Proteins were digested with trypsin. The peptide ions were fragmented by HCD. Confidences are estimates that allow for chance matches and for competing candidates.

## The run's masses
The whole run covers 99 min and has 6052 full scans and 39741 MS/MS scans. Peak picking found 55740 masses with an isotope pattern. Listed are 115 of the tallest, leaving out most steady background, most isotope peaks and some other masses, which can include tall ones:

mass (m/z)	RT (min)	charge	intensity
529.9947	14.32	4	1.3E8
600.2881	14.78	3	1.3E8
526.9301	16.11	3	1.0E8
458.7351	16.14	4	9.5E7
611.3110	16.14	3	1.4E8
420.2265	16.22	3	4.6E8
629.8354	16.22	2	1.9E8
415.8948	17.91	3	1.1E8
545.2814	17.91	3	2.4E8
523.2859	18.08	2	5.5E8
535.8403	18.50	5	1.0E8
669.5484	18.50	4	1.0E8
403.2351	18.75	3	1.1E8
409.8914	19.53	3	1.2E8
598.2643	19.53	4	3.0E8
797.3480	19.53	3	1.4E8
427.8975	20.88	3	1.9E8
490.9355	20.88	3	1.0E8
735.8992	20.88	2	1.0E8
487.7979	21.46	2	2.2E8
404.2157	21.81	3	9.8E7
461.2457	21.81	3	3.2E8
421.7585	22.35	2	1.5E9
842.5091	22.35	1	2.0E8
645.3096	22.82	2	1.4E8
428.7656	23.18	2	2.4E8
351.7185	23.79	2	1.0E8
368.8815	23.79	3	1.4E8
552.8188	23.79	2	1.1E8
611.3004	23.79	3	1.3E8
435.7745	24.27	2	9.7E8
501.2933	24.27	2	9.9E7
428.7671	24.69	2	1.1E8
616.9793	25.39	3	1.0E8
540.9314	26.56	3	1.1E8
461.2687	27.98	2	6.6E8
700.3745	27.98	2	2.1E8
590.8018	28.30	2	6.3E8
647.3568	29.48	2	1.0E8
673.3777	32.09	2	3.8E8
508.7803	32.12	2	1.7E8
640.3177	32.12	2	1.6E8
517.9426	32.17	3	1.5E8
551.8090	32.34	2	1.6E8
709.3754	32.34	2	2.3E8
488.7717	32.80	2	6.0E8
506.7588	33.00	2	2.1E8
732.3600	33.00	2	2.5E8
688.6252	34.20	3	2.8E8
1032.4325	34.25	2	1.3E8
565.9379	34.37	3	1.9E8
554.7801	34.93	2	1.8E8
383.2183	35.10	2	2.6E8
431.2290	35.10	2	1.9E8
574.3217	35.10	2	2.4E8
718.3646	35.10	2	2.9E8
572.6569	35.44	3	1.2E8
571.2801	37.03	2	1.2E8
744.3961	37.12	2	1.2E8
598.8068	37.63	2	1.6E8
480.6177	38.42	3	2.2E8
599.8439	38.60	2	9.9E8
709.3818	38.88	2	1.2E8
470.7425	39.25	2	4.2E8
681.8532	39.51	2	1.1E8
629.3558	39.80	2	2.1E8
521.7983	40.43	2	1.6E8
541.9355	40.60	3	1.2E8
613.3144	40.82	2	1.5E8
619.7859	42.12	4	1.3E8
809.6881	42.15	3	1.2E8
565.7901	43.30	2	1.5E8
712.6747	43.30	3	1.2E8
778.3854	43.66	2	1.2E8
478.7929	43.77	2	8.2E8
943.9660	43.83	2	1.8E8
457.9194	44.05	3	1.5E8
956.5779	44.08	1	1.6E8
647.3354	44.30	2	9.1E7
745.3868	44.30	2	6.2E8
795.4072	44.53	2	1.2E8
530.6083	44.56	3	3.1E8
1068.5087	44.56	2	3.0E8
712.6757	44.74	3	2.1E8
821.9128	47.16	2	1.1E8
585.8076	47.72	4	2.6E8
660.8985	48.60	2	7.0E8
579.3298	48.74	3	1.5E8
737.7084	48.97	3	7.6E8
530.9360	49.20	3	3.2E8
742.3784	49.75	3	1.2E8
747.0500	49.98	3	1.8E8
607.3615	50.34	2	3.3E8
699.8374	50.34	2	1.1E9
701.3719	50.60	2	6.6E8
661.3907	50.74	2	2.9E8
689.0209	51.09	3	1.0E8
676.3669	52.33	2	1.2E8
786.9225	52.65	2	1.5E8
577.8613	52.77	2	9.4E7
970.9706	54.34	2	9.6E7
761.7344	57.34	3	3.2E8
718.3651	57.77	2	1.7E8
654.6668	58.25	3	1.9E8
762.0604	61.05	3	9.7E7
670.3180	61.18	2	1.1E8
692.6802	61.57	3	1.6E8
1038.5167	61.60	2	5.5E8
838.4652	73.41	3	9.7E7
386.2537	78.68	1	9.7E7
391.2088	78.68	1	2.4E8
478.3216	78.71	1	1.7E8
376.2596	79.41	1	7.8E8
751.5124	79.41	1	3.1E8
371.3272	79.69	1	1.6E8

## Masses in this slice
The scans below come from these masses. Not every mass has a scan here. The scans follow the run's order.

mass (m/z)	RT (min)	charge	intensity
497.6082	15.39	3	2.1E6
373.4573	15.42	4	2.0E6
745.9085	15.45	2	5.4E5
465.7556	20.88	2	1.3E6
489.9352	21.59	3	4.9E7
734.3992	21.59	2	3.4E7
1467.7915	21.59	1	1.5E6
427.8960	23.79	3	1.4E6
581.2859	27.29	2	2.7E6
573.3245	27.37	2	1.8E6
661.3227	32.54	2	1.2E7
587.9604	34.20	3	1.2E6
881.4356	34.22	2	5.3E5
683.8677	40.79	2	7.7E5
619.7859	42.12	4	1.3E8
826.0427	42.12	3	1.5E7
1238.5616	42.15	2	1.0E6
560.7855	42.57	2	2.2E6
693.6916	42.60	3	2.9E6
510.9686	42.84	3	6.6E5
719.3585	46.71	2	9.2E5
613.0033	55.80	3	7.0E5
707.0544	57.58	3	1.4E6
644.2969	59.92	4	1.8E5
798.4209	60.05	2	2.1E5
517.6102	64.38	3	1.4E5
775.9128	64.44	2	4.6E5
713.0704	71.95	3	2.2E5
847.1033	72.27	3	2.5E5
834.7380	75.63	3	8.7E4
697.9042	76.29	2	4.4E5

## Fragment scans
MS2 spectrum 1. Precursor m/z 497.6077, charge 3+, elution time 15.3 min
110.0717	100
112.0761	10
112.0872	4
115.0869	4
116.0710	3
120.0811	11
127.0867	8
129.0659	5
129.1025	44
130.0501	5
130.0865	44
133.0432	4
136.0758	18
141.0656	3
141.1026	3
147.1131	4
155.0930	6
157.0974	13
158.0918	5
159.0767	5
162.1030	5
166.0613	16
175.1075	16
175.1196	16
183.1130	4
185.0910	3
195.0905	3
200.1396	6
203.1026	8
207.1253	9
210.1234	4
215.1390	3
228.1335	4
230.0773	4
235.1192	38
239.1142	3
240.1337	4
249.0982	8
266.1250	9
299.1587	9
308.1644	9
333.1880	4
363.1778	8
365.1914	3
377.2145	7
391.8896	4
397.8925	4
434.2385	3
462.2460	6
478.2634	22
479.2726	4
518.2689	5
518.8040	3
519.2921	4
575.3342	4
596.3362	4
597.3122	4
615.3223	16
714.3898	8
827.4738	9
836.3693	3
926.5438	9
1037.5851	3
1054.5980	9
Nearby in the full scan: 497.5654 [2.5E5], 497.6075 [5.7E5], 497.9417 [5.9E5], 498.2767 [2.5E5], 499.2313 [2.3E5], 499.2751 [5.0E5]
Putative peptide: TTPHQVLVHTTTR - almost certain
Identified fragments:
- 175.1196: y1
- 377.2145: y3
- 478.2634: y4
- 615.3223: y5
- 308.1644: y5^2+
- 714.3898: y6
- 827.4738: y7
- 926.5438: y8
- 1054.5980: y9
- 596.3362: y10^2+
- 397.8925: y10^3+
- 203.1026: b2
- 158.0918: y1-NH3
- 597.3122: y5-H2O
- 299.1587: y5-H2O^2+
- 518.8040: y9-H2O^2+
- 519.2921: y9-NH3^2+
- 185.0910: b2-H2O
- 175.1075: a2
- 200.1396: internal QV-CO
- 207.1253: internal PH-CO
- 228.1335: internal QV
- 235.1192: internal PH
- 239.1142: internal HT
- 266.1250: internal HQ
- 363.1778: internal PHQ
- 365.1914: internal HQV
- 462.2460: internal PHQV
- 575.3342: internal PHQVL
- 110.0717: imm(H)
- 112.0872: imm(R-NH3)

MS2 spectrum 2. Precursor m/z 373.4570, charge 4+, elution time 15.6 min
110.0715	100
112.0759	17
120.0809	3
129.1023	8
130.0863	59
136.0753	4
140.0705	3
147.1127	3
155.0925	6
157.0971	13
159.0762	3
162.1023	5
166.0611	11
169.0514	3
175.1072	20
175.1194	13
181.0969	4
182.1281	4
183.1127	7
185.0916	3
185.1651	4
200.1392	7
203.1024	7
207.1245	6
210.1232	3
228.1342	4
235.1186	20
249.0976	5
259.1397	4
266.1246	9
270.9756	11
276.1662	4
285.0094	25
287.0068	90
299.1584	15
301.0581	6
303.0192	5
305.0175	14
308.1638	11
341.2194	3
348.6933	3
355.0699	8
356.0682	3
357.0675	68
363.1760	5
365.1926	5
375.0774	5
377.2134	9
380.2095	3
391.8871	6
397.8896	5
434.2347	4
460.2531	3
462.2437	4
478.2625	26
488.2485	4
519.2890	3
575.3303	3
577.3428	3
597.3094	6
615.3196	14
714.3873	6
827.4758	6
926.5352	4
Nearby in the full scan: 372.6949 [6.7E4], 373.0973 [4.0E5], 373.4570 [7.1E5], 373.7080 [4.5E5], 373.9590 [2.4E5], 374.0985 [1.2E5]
The same neutral mass as scan 1, in a different charge state and at about the same time. Shared peaks include scan 1's y3, y4, y5, y5^2+, y6, y7, y8 and y10^3+.
Putative peptide: TTPHQVLVHTTTR - almost certain
Identified fragments:
- 175.1194: y1
- 276.1662: y2
- 377.2134: y3
- 478.2625: y4
- 615.3196: y5
- 308.1638: y5^2+
- 714.3873: y6
- 827.4758: y7
- 926.5352: y8
- 397.8896: y10^3+
- 203.1024: b2
- 259.1397: y2-NH3
- 460.2531: y4-H2O
- 597.3094: y5-H2O
- 299.1584: y5-H2O^2+
- 348.6933: y6-H2O^2+
- 519.2890: y9-NH3^2+
- 185.0916: b2-H2O
- 380.2095: b7-H2O^2+
- 175.1072: a2
- 341.2194: internal QVL
- 363.1760: internal PHQ
- 365.1926: internal HQV
- 462.2437: internal PHQV
- 575.3303: internal PHQVL
- 110.0715: imm(H)

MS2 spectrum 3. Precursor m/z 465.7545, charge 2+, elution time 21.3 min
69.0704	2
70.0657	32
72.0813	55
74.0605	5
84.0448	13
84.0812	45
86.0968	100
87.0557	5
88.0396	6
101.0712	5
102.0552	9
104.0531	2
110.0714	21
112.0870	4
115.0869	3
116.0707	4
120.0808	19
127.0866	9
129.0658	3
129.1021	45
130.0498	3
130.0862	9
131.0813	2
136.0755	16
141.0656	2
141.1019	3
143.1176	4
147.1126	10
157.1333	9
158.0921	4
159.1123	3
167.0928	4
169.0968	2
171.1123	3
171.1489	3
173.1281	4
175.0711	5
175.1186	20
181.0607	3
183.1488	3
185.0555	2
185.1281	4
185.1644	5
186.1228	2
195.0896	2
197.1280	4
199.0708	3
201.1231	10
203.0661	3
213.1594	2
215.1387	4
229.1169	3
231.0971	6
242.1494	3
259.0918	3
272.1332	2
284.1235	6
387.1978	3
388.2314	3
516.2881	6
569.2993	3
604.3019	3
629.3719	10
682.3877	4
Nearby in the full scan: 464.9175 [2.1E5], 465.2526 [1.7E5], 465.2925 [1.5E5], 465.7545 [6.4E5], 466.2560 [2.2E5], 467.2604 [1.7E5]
Putative peptide: DSVLQVNR - almost certain
Identified fragments:
- 175.1186: y1
- 388.2314: y3
- 516.2881: y4
- 629.3719: y5
- 203.0661: b2
- 158.0921: y1-NH3
- 272.1332: y2-NH3
- 185.0555: b2-H2O
- 284.1235: b3-H2O
- 88.0396: a1
- 175.0711: a2
- 72.0813: imm(V)
- 84.0448: imm(Q-NH3)
- 86.0968: imm(L/I)
- 87.0557: imm(N)
- 101.0712: imm(Q)
- 112.0870: imm(R-NH3)

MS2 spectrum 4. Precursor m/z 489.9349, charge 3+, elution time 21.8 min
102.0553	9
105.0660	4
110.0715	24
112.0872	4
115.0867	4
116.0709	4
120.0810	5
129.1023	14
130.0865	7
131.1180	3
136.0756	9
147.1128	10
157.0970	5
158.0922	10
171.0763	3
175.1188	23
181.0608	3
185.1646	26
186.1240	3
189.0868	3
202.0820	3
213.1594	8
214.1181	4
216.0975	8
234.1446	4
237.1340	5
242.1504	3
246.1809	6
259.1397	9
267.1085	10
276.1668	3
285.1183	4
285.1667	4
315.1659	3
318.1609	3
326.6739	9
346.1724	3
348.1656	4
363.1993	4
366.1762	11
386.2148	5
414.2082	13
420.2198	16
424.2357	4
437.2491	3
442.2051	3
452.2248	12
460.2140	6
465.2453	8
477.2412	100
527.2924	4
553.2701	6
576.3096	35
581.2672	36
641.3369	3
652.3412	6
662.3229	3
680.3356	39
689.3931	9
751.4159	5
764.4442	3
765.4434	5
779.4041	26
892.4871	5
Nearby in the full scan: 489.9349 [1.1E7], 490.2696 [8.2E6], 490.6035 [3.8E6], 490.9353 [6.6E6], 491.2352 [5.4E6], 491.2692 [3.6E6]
Putative peptide: SQVHEVVLVGGSTR - almost certain
Identified fragments:
- 175.1188: y1
- 276.1668: y2
- 363.1993: y3
- 420.2198: y4
- 477.2412: y5
- 576.3096: y6
- 689.3931: y7
- 216.0975: b2
- 315.1659: b3
- 452.2248: b4
- 581.2672: b5
- 680.3356: b6
- 779.4041: b7
- 892.4871: b8
- 158.0922: y1-NH3
- 259.1397: y2-NH3
- 346.1724: y3-NH3
- 460.2140: y5-NH3
- 662.3229: b6-H2O
- 553.2701: a5
- 652.3412: a6
- 129.1023: internal VG-CO
- 157.0970: internal VG
- 171.0763: internal ST-H2O
- 185.1646: internal VL-CO
- 189.0868: internal ST
- 202.0820: internal GGS
- 213.1594: internal VL
- 214.1181: internal VGG
- 237.1340: internal VH
- 267.1085: internal HE
- 348.1656: internal VHE-H2O
- 366.1762: internal VHE
- 465.2453: internal VHEV
- 102.0553: imm(E)
- 110.0715: imm(H)
- 112.0872: imm(R-NH3)

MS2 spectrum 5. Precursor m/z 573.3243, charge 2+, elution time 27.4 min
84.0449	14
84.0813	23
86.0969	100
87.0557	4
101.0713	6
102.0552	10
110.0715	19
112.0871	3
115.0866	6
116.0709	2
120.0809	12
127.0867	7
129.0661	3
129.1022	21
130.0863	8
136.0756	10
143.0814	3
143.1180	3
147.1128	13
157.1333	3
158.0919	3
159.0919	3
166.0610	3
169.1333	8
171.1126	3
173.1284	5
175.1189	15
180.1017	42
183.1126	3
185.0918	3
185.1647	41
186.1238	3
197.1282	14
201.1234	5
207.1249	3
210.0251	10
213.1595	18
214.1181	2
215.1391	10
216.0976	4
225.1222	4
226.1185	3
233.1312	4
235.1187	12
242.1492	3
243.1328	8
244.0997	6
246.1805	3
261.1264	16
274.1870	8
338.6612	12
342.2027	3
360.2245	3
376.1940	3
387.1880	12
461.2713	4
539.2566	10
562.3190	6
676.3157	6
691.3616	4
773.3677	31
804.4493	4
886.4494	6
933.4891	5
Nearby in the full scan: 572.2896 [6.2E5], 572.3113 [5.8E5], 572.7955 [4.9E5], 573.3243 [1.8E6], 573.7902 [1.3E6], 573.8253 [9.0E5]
Putative peptide: VLELETTNVK - almost certain
Identified fragments:
- 147.1128: y1
- 246.1805: y2
- 360.2245: y3
- 461.2713: y4
- 562.3190: y5
- 691.3616: y6
- 804.4493: y7
- 933.4891: y8
- 213.1595: b2
- 342.2027: b3
- 129.1022: y1-H2O
- 130.0863: y1-NH3
- 185.1647: a2
- 84.0449: imm(E-H2O)
- 84.0813: imm(K-NH3)
- 86.0969: imm(L/I)
- 87.0557: imm(N)
- 102.0552: imm(E)

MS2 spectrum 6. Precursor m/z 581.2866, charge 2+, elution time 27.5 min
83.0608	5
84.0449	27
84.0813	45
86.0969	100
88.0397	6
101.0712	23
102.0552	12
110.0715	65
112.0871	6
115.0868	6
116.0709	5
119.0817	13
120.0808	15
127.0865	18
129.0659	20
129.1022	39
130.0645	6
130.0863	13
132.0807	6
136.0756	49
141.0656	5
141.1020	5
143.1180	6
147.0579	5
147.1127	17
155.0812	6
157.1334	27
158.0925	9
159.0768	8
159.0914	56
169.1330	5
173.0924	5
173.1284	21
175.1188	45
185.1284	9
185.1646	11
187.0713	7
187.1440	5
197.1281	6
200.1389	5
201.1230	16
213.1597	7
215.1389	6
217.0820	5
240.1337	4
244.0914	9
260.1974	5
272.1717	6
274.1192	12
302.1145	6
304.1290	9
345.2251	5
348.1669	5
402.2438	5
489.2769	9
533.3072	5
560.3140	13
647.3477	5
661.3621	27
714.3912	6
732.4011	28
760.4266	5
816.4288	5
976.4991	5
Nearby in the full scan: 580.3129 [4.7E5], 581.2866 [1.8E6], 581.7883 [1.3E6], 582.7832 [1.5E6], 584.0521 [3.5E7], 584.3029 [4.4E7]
Putative peptide: GADWATASGAVR - almost certain
Identified fragments:
- 175.1188: y1
- 345.2251: y3
- 402.2438: y4
- 489.2769: y5
- 560.3140: y6
- 661.3621: y7
- 732.4011: y8
- 129.0659: b2
- 244.0914: b3
- 158.0925: y1-NH3
- 714.3912: y8-H2O
- 101.0712: a2
- 88.0397: imm(D)
- 112.0871: imm(R-NH3)
- 159.0914: imm(W)

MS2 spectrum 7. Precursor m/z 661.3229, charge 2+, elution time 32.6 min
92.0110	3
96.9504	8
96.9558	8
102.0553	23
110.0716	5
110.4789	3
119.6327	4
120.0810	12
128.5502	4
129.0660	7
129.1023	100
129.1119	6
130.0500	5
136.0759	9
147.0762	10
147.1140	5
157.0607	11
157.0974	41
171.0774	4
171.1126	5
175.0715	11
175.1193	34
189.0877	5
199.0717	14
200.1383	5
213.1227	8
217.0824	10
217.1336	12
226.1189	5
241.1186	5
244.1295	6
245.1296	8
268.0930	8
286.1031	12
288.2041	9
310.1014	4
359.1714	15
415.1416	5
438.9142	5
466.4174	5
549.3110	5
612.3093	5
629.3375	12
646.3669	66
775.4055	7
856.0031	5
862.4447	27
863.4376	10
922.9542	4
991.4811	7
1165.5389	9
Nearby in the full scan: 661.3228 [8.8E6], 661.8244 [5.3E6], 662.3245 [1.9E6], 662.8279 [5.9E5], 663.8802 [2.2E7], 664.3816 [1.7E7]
Putative peptide: GVSSESEPFNLR - almost certain
Identified fragments:
- 175.1193: y1
- 288.2041: y2
- 549.3110: y4
- 646.3669: y5
- 775.4055: y6
- 862.4447: y7
- 991.4811: y8
- 1165.5389: y10
- 157.0974: b2
- 244.1295: b3
- 629.3375: y5-NH3
- 226.1189: b3-H2O
- 129.1023: a2
- 147.0762: internal SS-CO
- 157.0607: internal SS-H2O
- 175.0715: internal SS
- 189.0877: internal SE-CO
- 199.0717: internal SE-H2O
- 217.0824: internal SE
- 217.1336: internal PF-CO
- 245.1296: internal PF
- 359.1714: internal PFN
- 102.0553: imm(E)
- 120.0810: imm(F)
- 129.1119: imm(R)

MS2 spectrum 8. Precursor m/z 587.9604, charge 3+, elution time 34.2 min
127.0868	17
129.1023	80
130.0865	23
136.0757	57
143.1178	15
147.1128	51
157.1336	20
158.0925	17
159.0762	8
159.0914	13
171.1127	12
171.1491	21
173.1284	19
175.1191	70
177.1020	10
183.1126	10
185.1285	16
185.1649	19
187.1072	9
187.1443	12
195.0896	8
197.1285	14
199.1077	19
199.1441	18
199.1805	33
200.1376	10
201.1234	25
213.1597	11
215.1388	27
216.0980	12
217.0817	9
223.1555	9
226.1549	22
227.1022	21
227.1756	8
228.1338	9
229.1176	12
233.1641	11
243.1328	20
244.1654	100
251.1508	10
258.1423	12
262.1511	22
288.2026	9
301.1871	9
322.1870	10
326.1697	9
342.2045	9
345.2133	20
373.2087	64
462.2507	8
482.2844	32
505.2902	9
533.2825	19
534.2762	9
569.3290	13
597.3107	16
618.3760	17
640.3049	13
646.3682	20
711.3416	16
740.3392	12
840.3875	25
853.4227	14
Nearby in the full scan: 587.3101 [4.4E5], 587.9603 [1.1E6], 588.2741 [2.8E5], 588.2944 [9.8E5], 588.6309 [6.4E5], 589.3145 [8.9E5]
Putative peptide: RFQTLFENEN[+0.9840]GHIR - almost certain
Identified fragments:
- 175.1191: y1
- 288.2026: y2
- 482.2844: y4
- 597.3107: y5
- 840.3875: y7
- 533.2825: b4
- 646.3682: b5
- 158.0925: y1-NH3
- 258.1423: b4-H2O^2+
- 505.2902: a4
- 618.3760: a5

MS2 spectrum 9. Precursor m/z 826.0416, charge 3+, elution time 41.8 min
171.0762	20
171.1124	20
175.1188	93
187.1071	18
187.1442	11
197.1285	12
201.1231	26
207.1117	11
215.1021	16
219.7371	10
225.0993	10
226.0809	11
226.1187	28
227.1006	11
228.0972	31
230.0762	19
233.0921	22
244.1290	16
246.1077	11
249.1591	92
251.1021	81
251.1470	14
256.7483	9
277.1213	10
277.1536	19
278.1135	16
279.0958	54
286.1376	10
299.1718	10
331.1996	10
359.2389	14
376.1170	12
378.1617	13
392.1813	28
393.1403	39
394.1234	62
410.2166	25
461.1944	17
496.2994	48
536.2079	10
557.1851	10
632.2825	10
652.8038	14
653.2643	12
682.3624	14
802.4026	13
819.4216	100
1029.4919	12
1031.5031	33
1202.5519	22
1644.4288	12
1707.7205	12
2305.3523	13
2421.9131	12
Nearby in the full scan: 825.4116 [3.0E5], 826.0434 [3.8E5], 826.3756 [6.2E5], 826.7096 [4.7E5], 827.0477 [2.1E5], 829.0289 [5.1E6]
Putative peptide: IYDYDVYNDLGNPDHGEHLAR - highly likely
Identified fragments:
- 175.1188: y1
- 359.2389: y3
- 496.2994: y4
- 682.3624: y6
- 819.4216: y7
- 410.2166: y7^2+
- 1031.5031: y9
- 1202.5519: y11
- 277.1536: b2
- 392.1813: b3
- 802.4026: y7-NH3
- 249.1591: a2
- 286.1376: internal DLG
- 393.1403: internal YND
- 394.1234: internal DYD
- 536.2079: internal PDHGE
- 557.1851: internal YDYD

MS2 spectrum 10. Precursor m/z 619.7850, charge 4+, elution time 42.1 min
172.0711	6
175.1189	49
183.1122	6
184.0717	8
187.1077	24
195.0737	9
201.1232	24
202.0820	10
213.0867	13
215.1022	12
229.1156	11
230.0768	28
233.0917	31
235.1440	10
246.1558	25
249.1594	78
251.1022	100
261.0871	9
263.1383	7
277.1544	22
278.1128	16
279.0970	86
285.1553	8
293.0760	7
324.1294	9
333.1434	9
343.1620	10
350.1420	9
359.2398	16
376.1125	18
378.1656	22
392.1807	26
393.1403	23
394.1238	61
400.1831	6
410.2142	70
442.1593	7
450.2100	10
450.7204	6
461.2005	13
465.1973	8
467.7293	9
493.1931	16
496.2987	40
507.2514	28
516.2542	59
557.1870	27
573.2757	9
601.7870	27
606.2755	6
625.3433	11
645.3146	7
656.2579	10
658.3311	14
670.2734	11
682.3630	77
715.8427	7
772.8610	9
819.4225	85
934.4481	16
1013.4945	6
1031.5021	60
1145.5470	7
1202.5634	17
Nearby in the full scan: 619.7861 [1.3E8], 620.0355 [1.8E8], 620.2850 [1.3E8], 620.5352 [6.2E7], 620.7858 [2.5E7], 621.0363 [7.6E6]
Same neutral mass as scan 9, in a different charge state and at about the same time. The peaks in common include scan 9's y1, y3, y4, y6, y7, y7^2+, y9 and y11.
Putative peptide: IYDYDVYNDLGNPDHGEHLAR - almost certain
Identified fragments:
- 175.1189: y1
- 246.1558: y2
- 359.2398: y3
- 496.2987: y4
- 625.3433: y5
- 682.3630: y6
- 819.4225: y7
- 410.2142: y7^2+
- 934.4481: y8
- 467.7293: y8^2+
- 1031.5021: y9
- 516.2542: y9^2+
- 1145.5470: y10
- 573.2757: y10^2+
- 1202.5634: y11
- 601.7870: y11^2+
- 658.3311: y12^2+
- 715.8427: y13^2+
- 772.8610: y14^2+
- 277.1544: b2
- 392.1807: b3
- 670.2734: b5
- 1013.4945: y9-H2O
- 507.2514: y9-H2O^2+
- 249.1594: a2
- 172.0711: internal GN
- 187.1077: internal DV-CO
- 202.0820: internal ND-CO
- 213.0867: internal PD
- 215.1022: internal DV
- 230.0768: internal ND
- 235.1440: internal VY-CO
- 251.1022: internal YD-CO
- 263.1383: internal VY
- 278.1128: internal YN
- 279.0970: internal YD
- 285.1553: internal LGN
- 324.1294: internal HGE
- 343.1620: internal NDL
- 378.1656: internal YDV
- 393.1403: internal YND
- 394.1238: internal DYD
- 400.1831: internal NDLG
- 442.1593: internal YDY
- 493.1931: internal DYDV
- 557.1870: internal YDYD

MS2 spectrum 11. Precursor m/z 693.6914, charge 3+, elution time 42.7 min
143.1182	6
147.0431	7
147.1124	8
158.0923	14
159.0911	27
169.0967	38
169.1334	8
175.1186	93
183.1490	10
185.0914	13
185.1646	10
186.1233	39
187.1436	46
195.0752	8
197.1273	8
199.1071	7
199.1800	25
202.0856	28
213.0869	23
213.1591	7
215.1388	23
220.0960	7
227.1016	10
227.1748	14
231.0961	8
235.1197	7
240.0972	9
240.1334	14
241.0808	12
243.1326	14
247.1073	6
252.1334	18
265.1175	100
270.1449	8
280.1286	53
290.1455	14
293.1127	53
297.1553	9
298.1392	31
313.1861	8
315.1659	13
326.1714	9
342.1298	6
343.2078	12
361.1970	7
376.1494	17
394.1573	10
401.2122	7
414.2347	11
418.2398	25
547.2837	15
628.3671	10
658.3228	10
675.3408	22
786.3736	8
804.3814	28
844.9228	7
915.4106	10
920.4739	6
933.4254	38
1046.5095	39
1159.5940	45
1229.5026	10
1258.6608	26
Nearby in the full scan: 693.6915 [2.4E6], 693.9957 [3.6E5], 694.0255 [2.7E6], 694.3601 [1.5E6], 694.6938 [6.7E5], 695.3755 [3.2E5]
Putative peptide: YETIEK[+57.0215]VLLEEQEKDR - about even; alternatively YETIE[+57.0215]KVLLEEQEKDR - less likely
Identified fragments for the first candidate:
- 175.1186: y1
- 290.1455: y2
- 418.2398: y3
- 547.2837: y4
- 675.3408: y5
- 804.3814: y6
- 933.4254: y7
- 1046.5095: y8
- 1159.5940: y9
- 1258.6608: y10
- 293.1127: b2
- 394.1573: b3
- 920.4739: b7
- 158.0923: y1-NH3
- 401.2122: y3-NH3
- 786.3736: y6-H2O
- 915.4106: y7-H2O
- 376.1494: b3-H2O
- 265.1175: a2
- 185.1646: internal VL-CO
- 187.1436: internal TI-CO
- 197.1273: internal TI-H2O
- 199.1800: internal LL-CO
- 213.0869: internal ET-H2O
- 213.1591: internal VL
- 215.1388: internal TI
- 227.1748: internal LL
- 231.0961: internal ET
- 243.1326: internal IE
- 297.1553: internal EK[+57.0215]-H2O
- 315.1659: internal EK[+57.0215]
- 414.2347: internal EK[+57.0215]V

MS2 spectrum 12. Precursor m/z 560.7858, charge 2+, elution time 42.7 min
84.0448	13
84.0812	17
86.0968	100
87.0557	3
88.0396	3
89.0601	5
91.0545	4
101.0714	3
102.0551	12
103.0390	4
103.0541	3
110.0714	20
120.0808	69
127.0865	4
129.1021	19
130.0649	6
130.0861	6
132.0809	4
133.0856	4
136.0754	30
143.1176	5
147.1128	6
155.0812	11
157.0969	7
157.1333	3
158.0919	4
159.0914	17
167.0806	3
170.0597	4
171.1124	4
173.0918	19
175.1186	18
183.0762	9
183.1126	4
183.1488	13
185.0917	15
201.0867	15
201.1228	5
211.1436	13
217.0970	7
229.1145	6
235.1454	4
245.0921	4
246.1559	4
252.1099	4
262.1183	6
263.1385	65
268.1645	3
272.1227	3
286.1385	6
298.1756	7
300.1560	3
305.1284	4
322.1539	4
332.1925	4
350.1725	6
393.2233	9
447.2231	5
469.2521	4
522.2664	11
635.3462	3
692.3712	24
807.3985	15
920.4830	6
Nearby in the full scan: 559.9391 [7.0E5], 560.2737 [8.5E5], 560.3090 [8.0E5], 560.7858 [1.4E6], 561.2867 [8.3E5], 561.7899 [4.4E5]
Putative peptide: EALDGLEFAR - highly likely; alternatively EALDGIEFAR - less likely
Identified fragments for the first candidate:
- 175.1186: y1
- 246.1559: y2
- 393.2233: y3
- 522.2664: y4
- 635.3462: y5
- 692.3712: y6
- 807.3985: y7
- 920.4830: y8
- 201.0867: b2
- 158.0919: y1-NH3
- 183.0762: b2-H2O
- 102.0551: a1
- 173.0918: a2
- 143.1176: internal GL-CO
- 171.1124: internal GL
- 286.1385: internal LDG
- 300.1560: internal ALD
- 447.2231: internal GLEF
- 84.0448: imm(E-H2O)
- 86.0968: imm(L/I)
- 88.0396: imm(D)
- 120.0808: imm(F)

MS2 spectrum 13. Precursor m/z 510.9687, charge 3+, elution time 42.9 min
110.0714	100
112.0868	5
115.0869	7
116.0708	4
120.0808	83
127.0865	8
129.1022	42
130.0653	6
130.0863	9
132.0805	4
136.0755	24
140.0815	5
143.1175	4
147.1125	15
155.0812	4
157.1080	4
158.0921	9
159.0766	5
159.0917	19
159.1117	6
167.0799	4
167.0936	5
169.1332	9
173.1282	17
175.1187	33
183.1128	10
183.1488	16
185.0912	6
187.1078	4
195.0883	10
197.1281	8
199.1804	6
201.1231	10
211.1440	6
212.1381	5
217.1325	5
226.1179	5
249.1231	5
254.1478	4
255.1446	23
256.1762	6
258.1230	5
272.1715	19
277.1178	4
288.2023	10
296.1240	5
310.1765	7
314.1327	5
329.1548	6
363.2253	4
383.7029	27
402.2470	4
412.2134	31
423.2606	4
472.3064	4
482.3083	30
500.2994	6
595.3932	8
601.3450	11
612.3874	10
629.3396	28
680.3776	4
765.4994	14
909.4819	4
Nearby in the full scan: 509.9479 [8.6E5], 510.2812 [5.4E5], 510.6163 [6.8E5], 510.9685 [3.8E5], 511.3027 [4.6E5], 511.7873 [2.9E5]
Putative peptide: RVPFEHGLLPIPR - almost certain
Identified fragments:
- 175.1187: y1
- 272.1715: y2
- 482.3083: y4
- 595.3932: y5
- 765.4994: y7
- 256.1762: b2
- 500.2994: b4
- 629.3396: b5
- 383.7029: b6^2+
- 412.2134: b7^2+
- 157.1080: y1-H2O
- 158.0921: y1-NH3
- 255.1446: y2-NH3
- 120.0808: b2-NH3^2+
- 601.3450: a5
- 167.0936: internal HG-CO
- 169.1332: internal VP-CO
- 183.1488: internal LP-CO
- 195.0883: internal HG
- 197.1281: internal VP
- 211.1440: internal LP
- 249.1231: internal FE-CO
- 277.1178: internal FE
- 110.0714: imm(H)
- 112.0868: imm(R-NH3)

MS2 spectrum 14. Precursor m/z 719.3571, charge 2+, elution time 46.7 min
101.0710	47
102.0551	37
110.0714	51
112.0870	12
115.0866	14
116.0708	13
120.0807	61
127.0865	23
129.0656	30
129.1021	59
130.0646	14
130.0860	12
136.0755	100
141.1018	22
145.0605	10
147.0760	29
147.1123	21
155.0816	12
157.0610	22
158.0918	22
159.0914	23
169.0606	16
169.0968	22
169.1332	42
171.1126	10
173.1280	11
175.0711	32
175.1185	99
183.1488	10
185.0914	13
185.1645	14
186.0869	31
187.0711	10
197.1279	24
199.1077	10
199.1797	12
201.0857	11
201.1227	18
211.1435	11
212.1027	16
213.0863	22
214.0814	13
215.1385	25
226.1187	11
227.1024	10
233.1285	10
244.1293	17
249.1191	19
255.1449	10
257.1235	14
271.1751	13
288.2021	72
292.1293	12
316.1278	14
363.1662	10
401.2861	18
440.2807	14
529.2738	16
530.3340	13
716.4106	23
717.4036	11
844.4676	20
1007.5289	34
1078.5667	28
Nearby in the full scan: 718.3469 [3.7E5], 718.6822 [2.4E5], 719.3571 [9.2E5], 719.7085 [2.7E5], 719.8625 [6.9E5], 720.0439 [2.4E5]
Putative peptide: SSGQAYQWEILR - almost certain
Identified fragments:
- 175.1185: y1
- 288.2021: y2
- 401.2861: y3
- 530.3340: y4
- 716.4106: y5
- 844.4676: y6
- 1007.5289: y7
- 1078.5667: y8
- 175.0711: b2
- 158.0918: y1-NH3
- 271.1751: y2-NH3
- 157.0610: b2-H2O
- 214.0814: b3-H2O
- 147.0760: a2
- 257.1235: internal GQA
- 363.1662: internal QAY
- 101.0710: imm(Q)
- 102.0551: imm(E)
- 112.0870: imm(R-NH3)
- 136.0755: imm(Y)
- 159.0914: imm(W)

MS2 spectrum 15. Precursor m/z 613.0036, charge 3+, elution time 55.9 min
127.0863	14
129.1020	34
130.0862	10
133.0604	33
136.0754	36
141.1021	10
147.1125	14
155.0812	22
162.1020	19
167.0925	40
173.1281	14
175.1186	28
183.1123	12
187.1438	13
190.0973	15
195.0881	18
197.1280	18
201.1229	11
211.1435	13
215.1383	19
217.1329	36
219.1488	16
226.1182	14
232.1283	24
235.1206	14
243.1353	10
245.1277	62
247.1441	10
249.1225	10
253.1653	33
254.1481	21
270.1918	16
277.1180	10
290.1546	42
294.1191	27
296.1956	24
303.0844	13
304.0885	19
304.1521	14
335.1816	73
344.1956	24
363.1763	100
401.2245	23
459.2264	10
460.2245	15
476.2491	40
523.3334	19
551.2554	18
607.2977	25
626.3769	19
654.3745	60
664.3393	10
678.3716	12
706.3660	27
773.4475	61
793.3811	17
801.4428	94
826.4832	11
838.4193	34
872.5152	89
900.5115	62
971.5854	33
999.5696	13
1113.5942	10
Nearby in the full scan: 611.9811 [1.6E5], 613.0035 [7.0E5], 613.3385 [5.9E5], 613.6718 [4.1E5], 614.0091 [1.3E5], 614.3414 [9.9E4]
Putative peptide: LRPGVMFVVPAGHPFVN - almost certain
Identified fragments:
- 133.0604: y1
- 232.1283: y2
- 476.2491: y4
- 838.4193: y8
- 270.1918: b2
- 523.3334: b5
- 654.3745: b6
- 801.4428: b7
- 401.2245: b7^2+
- 900.5115: b8
- 999.5696: b9
- 459.2264: y4-NH3
- 253.1653: b2-NH3
- 127.0863: b2-NH3^2+
- 175.1186: b3-H2O^2+
- 626.3769: a6
- 773.4475: a7
- 872.5152: a8
- 971.5854: a9
- 226.1182: internal PAG
- 254.1481: internal PGV
- 296.1956: internal VVP
- 344.1956: internal PFV
- 363.1763: internal PAGH
- 607.2977: internal PAGHPF

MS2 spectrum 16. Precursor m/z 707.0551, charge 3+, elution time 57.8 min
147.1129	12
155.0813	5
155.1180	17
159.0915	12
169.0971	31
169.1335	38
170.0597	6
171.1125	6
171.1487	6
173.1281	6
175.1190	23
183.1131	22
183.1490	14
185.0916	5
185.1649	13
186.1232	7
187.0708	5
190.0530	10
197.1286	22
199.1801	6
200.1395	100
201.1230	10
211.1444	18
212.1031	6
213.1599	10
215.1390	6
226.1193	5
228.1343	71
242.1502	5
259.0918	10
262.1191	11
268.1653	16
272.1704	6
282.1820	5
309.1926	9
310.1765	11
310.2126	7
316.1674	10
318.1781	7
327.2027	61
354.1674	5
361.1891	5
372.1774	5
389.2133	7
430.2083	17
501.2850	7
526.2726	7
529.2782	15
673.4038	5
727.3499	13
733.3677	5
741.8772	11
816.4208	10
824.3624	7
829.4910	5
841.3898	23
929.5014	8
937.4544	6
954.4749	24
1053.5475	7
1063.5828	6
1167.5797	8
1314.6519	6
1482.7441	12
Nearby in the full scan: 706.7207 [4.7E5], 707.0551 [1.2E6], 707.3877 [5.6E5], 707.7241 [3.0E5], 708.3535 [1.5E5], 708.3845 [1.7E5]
Putative peptide: NLVLPVPAFNVINGGSHAGNK at M+1 - highly likely
Identified fragments:
- 147.1129: y1
- 318.1781: y3
- 389.2133: y4
- 526.2726: y5
- 727.3499: y8
- 841.3898: y9
- 954.4749: y10
- 1053.5475: y11
- 1167.5797: y12
- 1314.6519: y13
- 1482.7441: y15
- 741.8772: y15^2+
- 228.1343: b2
- 327.2027: b3
- 929.5014: b19^2+
- 824.3624: y9-NH3
- 937.4544: y10-NH3
- 733.3677: y15-NH3^2+
- 309.1926: b3-H2O
- 310.1765: b3-NH3
- 200.1395: a2
- 169.0971: internal PA
- 169.1335: internal PV-CO
- 183.1490: internal LP-CO
- 185.1649: internal LV-CO
- 197.1286: internal PV
- 211.1444: internal LP
- 213.1599: internal LV
- 262.1191: internal FN
- 268.1653: internal VPA
- 310.2126: internal VLP
- 316.1674: internal PAF
- 361.1891: internal FNV
- 430.2083: internal PAFN
- 529.2782: internal PAFNV

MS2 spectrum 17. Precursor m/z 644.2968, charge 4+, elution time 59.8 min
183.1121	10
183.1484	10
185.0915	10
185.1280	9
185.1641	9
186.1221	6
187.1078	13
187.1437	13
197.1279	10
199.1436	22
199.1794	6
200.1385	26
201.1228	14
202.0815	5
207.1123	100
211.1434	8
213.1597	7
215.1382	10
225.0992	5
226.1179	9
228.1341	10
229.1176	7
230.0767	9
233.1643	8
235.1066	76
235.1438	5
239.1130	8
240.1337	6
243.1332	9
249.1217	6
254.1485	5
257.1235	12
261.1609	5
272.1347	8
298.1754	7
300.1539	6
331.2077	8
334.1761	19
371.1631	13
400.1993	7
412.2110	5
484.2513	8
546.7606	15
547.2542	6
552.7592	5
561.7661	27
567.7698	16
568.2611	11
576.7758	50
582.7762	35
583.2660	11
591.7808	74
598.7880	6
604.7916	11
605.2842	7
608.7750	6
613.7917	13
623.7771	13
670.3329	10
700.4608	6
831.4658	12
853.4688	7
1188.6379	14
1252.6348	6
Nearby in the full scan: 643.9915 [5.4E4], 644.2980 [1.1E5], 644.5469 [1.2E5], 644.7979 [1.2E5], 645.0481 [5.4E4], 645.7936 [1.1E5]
Putative peptide: AYVVVNDSC[+57.0215]YHQLMSHWLNTH - highly likely
Identified fragments:
- 257.1235: y2
- 371.1631: y3
- 484.2513: y4
- 670.3329: y5
- 235.1066: b2
- 334.1761: b3
- 239.1130: y2-H2O
- 207.1123: a2

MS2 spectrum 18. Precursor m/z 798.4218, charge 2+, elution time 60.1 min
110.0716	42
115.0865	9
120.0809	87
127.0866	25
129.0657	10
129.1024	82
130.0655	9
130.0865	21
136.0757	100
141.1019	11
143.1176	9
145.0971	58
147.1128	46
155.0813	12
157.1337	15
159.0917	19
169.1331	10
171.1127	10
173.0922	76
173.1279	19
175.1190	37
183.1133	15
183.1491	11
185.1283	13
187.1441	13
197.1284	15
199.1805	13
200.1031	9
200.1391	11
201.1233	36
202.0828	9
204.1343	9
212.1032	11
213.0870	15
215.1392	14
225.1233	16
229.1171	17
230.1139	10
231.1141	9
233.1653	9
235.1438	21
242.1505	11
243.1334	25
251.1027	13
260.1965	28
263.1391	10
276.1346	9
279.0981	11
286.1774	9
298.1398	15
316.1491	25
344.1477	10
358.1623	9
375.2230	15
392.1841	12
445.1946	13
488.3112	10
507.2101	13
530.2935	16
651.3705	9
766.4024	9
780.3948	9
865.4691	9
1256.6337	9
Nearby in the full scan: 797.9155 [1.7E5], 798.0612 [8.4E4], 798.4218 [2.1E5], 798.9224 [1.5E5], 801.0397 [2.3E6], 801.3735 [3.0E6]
Putative peptide: TAISDIEVDYIDIK at M+1 - highly likely
Identified fragments:
- 147.1128: y1
- 260.1965: y2
- 375.2230: y3
- 488.3112: y4
- 651.3705: y5
- 766.4024: y6
- 865.4691: y7
- 173.0922: b2
- 286.1774: b3
- 129.1024: y1-H2O
- 130.0865: y1-NH3
- 155.0813: b2-H2O
- 145.0971: a2
- 298.1398: internal ISD-H2O
- 316.1491: internal ISD
- 344.1477: internal EVD
- 358.1623: internal DIE
- 392.1841: internal DYI
- 445.1946: internal SDIE
- 507.2101: internal EVDY
- 136.0757: imm(Y)

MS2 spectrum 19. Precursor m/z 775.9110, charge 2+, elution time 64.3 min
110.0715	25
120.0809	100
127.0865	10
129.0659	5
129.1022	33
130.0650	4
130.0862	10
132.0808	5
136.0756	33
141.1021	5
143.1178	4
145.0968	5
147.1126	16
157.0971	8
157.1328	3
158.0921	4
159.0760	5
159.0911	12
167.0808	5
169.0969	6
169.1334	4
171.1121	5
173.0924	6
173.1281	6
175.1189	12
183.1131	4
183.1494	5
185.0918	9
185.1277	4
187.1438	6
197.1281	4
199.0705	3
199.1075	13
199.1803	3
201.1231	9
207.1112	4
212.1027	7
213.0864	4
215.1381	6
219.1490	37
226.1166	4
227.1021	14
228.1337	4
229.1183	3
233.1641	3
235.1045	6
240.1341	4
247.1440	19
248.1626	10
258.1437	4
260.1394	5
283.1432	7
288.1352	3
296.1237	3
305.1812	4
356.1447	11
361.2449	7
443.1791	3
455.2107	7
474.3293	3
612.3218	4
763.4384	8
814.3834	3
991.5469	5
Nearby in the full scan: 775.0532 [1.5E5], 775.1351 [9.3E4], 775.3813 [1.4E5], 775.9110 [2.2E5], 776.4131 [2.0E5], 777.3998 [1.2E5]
Putative peptide: VFSPEEVSAMILTK - almost certain
Identified fragments:
- 147.1126: y1
- 248.1626: y2
- 361.2449: y3
- 474.3293: y4
- 763.4384: y7
- 991.5469: y9
- 247.1440: b2
- 129.1022: y1-H2O
- 130.0862: y1-NH3
- 219.1490: a2
- 240.1341: internal VSA-H2O
- 258.1437: internal VSA
- 356.1447: internal PEE
- 443.1791: internal SPEE
- 455.2107: internal PEEV
- 120.0809: imm(F)

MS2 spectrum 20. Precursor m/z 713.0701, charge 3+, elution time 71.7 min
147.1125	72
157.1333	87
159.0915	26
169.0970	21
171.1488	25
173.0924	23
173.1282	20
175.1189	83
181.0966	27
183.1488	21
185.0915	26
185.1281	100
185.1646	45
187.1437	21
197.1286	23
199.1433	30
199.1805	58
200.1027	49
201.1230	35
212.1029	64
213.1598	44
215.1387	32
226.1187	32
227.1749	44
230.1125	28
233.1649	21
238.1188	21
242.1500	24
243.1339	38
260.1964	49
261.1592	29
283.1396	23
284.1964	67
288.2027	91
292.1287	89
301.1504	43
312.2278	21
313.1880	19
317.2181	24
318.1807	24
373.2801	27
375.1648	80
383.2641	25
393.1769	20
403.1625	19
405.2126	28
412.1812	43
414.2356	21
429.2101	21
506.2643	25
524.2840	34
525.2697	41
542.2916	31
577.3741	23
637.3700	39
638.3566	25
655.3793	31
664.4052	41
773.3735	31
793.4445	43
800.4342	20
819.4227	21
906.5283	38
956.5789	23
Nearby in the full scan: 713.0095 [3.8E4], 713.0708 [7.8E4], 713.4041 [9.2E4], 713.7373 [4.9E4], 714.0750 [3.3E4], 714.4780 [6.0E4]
Putative peptide: QTAQLIYQTALLESGFLLK - almost certain
Identified fragments:
- 147.1125: y1
- 260.1964: y2
- 373.2801: y3
- 187.1437: y3^2+
- 577.3741: y5
- 664.4052: y6
- 793.4445: y7
- 906.5283: y8
- 230.1125: b2
- 301.1504: b3
- 429.2101: b4
- 542.2916: b5
- 655.3793: b6
- 212.1029: b2-H2O
- 283.1396: b3-H2O
- 412.1812: b4-NH3
- 524.2840: b5-H2O
- 525.2697: b5-NH3
- 637.3700: b6-H2O
- 800.4342: b7-H2O
- 292.1287: internal SGF
- 313.1880: internal AQL
- 318.1807: internal GFL
- 375.1648: internal YQT-H2O
- 393.1769: internal YQT
- 405.2126: internal IYQ
- 414.2356: internal TAQL
- 506.2643: internal IYQT

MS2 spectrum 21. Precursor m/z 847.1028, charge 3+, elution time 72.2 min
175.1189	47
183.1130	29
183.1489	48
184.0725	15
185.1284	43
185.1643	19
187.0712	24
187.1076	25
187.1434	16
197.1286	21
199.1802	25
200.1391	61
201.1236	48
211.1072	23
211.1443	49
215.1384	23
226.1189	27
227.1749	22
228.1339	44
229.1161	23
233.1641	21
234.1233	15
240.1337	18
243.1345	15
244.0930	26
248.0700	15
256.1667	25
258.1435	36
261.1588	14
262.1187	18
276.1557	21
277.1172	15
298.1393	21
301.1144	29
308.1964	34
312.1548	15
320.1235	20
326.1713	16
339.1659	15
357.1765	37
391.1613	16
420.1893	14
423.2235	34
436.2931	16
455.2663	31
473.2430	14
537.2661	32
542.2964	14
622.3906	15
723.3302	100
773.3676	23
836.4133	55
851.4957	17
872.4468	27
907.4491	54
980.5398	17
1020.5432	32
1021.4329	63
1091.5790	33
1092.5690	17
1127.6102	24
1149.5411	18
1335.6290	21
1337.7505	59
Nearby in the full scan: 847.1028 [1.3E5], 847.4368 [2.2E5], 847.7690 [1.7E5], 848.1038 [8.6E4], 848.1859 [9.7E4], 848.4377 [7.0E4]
Putative peptide: SVKPPIFSC[+57.0215]FGDIALAIGENFEK - almost certain
Identified fragments:
- 276.1557: y2
- 423.2235: y3
- 537.2661: y4
- 723.3302: y6
- 836.4133: y7
- 907.4491: y8
- 1020.5432: y9
- 1091.5790: y10
- 187.1076: b2
- 622.3906: b6
- 1335.6290: b12
- 258.1435: y2-H2O
- 256.1667: internal ALA
- 301.1144: internal GEN
- 308.1964: internal PPI
- 320.1235: internal FGD
- 357.1765: internal GDIA
- 391.1613: internal ENF
- 436.2931: internal KPPI
- 455.2663: internal PPIF
- 542.2964: internal PPIFS

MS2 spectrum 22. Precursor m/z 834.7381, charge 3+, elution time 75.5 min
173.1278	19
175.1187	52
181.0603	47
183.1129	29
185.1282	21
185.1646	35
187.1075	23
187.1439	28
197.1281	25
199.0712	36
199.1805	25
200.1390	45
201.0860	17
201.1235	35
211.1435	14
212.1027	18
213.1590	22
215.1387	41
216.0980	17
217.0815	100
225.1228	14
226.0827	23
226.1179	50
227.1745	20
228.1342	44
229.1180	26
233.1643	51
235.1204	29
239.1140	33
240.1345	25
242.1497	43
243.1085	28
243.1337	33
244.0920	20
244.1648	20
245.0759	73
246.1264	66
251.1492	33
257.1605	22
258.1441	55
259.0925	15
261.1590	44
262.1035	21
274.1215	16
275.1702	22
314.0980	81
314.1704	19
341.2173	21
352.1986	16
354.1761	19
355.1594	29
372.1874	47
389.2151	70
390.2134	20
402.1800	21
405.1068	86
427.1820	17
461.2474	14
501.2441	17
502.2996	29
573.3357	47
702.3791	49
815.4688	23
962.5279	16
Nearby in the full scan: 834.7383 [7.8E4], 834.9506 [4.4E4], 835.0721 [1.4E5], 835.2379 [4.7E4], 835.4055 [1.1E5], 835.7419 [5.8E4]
Putative peptide: DEC[+57.0215]IQVIHTWEEFIEALNQK - highly likely
Identified fragments:
- 275.1702: y2
- 389.2151: y3
- 502.2996: y4
- 573.3357: y5
- 702.3791: y6
- 815.4688: y7
- 962.5279: y8
- 245.0759: b2
- 405.1068: b3
- 257.1605: y2-H2O
- 258.1441: y2-NH3
- 372.1874: y3-NH3
- 217.0815: a2
- 314.1704: internal IEA
- 341.2173: internal IQV
- 352.1986: internal IHT
- 402.1800: internal C[+57.0215]IQ

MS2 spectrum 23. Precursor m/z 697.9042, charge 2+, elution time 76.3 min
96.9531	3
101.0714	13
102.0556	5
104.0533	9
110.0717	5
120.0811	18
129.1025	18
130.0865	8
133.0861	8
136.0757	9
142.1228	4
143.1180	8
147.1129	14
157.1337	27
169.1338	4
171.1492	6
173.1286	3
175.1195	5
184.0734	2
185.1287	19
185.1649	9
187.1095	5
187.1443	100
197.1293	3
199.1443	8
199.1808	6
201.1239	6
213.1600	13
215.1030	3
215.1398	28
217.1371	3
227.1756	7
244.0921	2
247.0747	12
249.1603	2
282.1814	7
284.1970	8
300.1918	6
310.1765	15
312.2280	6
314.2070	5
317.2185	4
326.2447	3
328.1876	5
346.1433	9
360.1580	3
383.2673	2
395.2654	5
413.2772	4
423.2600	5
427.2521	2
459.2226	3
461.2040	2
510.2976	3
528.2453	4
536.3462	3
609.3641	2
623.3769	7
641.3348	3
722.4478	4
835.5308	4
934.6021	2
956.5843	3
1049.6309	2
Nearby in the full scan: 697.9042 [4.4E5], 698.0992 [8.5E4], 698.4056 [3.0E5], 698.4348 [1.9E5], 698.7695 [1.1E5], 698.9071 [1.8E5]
Putative peptide: TLMDVLVSLIYK - about even; alternatively TIMDVLVSLIYK - about even
Identified fragments for the first candidate:
- 147.1129: y1
- 310.1765: y2
- 423.2600: y3
- 536.3462: y4
- 623.3769: y5
- 722.4478: y6
- 835.5308: y7
- 934.6021: y8
- 1049.6309: y9
- 215.1398: b2
- 461.2040: b4
- 129.1025: y1-H2O
- 130.0865: y1-NH3
- 197.1293: b2-H2O
- 187.1443: a2
- 173.1286: internal SL-CO
- 185.1649: internal VL-CO
- 187.1095: internal VS
- 199.1808: internal LI-CO
- 201.1239: internal SL
- 213.1600: internal VL
- 215.1030: internal DV
- 227.1756: internal LI
- 247.0747: internal MD
- 282.1814: internal LVS-H2O
- 300.1918: internal LVS
- 312.2280: internal VLV
- 314.2070: internal SLI
- 328.1876: internal DVL
- 346.1433: internal MDV
- 360.1580: internal LMD
- 413.2772: internal LVSL
- 104.0533: imm(M)
- 136.0757: imm(Y)
Looks chimeric with: AIVVLLVNEGKGNLELLGLK [z=3] - b2 185.1287, b3 284.1970, y3 317.2185, b4 383.2673, y9 956.5843

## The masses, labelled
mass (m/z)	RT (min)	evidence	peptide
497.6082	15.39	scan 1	TTPHQVLVHTTTR
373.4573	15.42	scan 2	TTPHQVLVHTTTR
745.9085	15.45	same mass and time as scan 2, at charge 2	TTPHQVLVHTTTR
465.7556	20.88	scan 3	DSVLQVNR
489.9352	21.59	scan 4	SQVHEVVLVGGSTR
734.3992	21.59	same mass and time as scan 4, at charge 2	SQVHEVVLVGGSTR
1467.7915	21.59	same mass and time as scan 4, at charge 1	SQVHEVVLVGGSTR
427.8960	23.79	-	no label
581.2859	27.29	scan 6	GADWATASGAVR
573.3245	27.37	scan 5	VLELETTNVK
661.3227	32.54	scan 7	GVSSESEPFNLR
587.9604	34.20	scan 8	RFQTLFENEN[+0.9840]GHIR
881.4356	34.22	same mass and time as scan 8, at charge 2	RFQTLFENEN[+0.9840]GHIR
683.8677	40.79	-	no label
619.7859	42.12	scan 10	IYDYDVYNDLGNPDHGEHLAR
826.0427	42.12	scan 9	IYDYDVYNDLGNPDHGEHLAR
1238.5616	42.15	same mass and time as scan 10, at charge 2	IYDYDVYNDLGNPDHGEHLAR
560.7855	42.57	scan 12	EALDGLEFAR
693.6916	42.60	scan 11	YETIEK[+57.0215]VLLEEQEKDR (uncertain)
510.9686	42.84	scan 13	RVPFEHGLLPIPR
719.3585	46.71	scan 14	SSGQAYQWEILR
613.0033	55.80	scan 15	LRPGVMFVVPAGHPFVN
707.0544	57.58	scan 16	NLVLPVPAFNVINGGSHAGNK at M+1
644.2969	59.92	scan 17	AYVVVNDSC[+57.0215]YHQLMSHWLNTH
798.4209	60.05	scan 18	TAISDIEVDYIDIK at M+1
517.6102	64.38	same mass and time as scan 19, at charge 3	VFSPEEVSAMILTK
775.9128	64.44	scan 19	VFSPEEVSAMILTK
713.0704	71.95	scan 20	QTAQLIYQTALLESGFLLK
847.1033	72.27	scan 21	SVKPPIFSC[+57.0215]FGDIALAIGENFEK
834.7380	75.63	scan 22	DEC[+57.0215]IQVIHTWEEFIEALNQK
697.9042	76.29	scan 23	TLMDVLVSLIYK (I or L uncertain)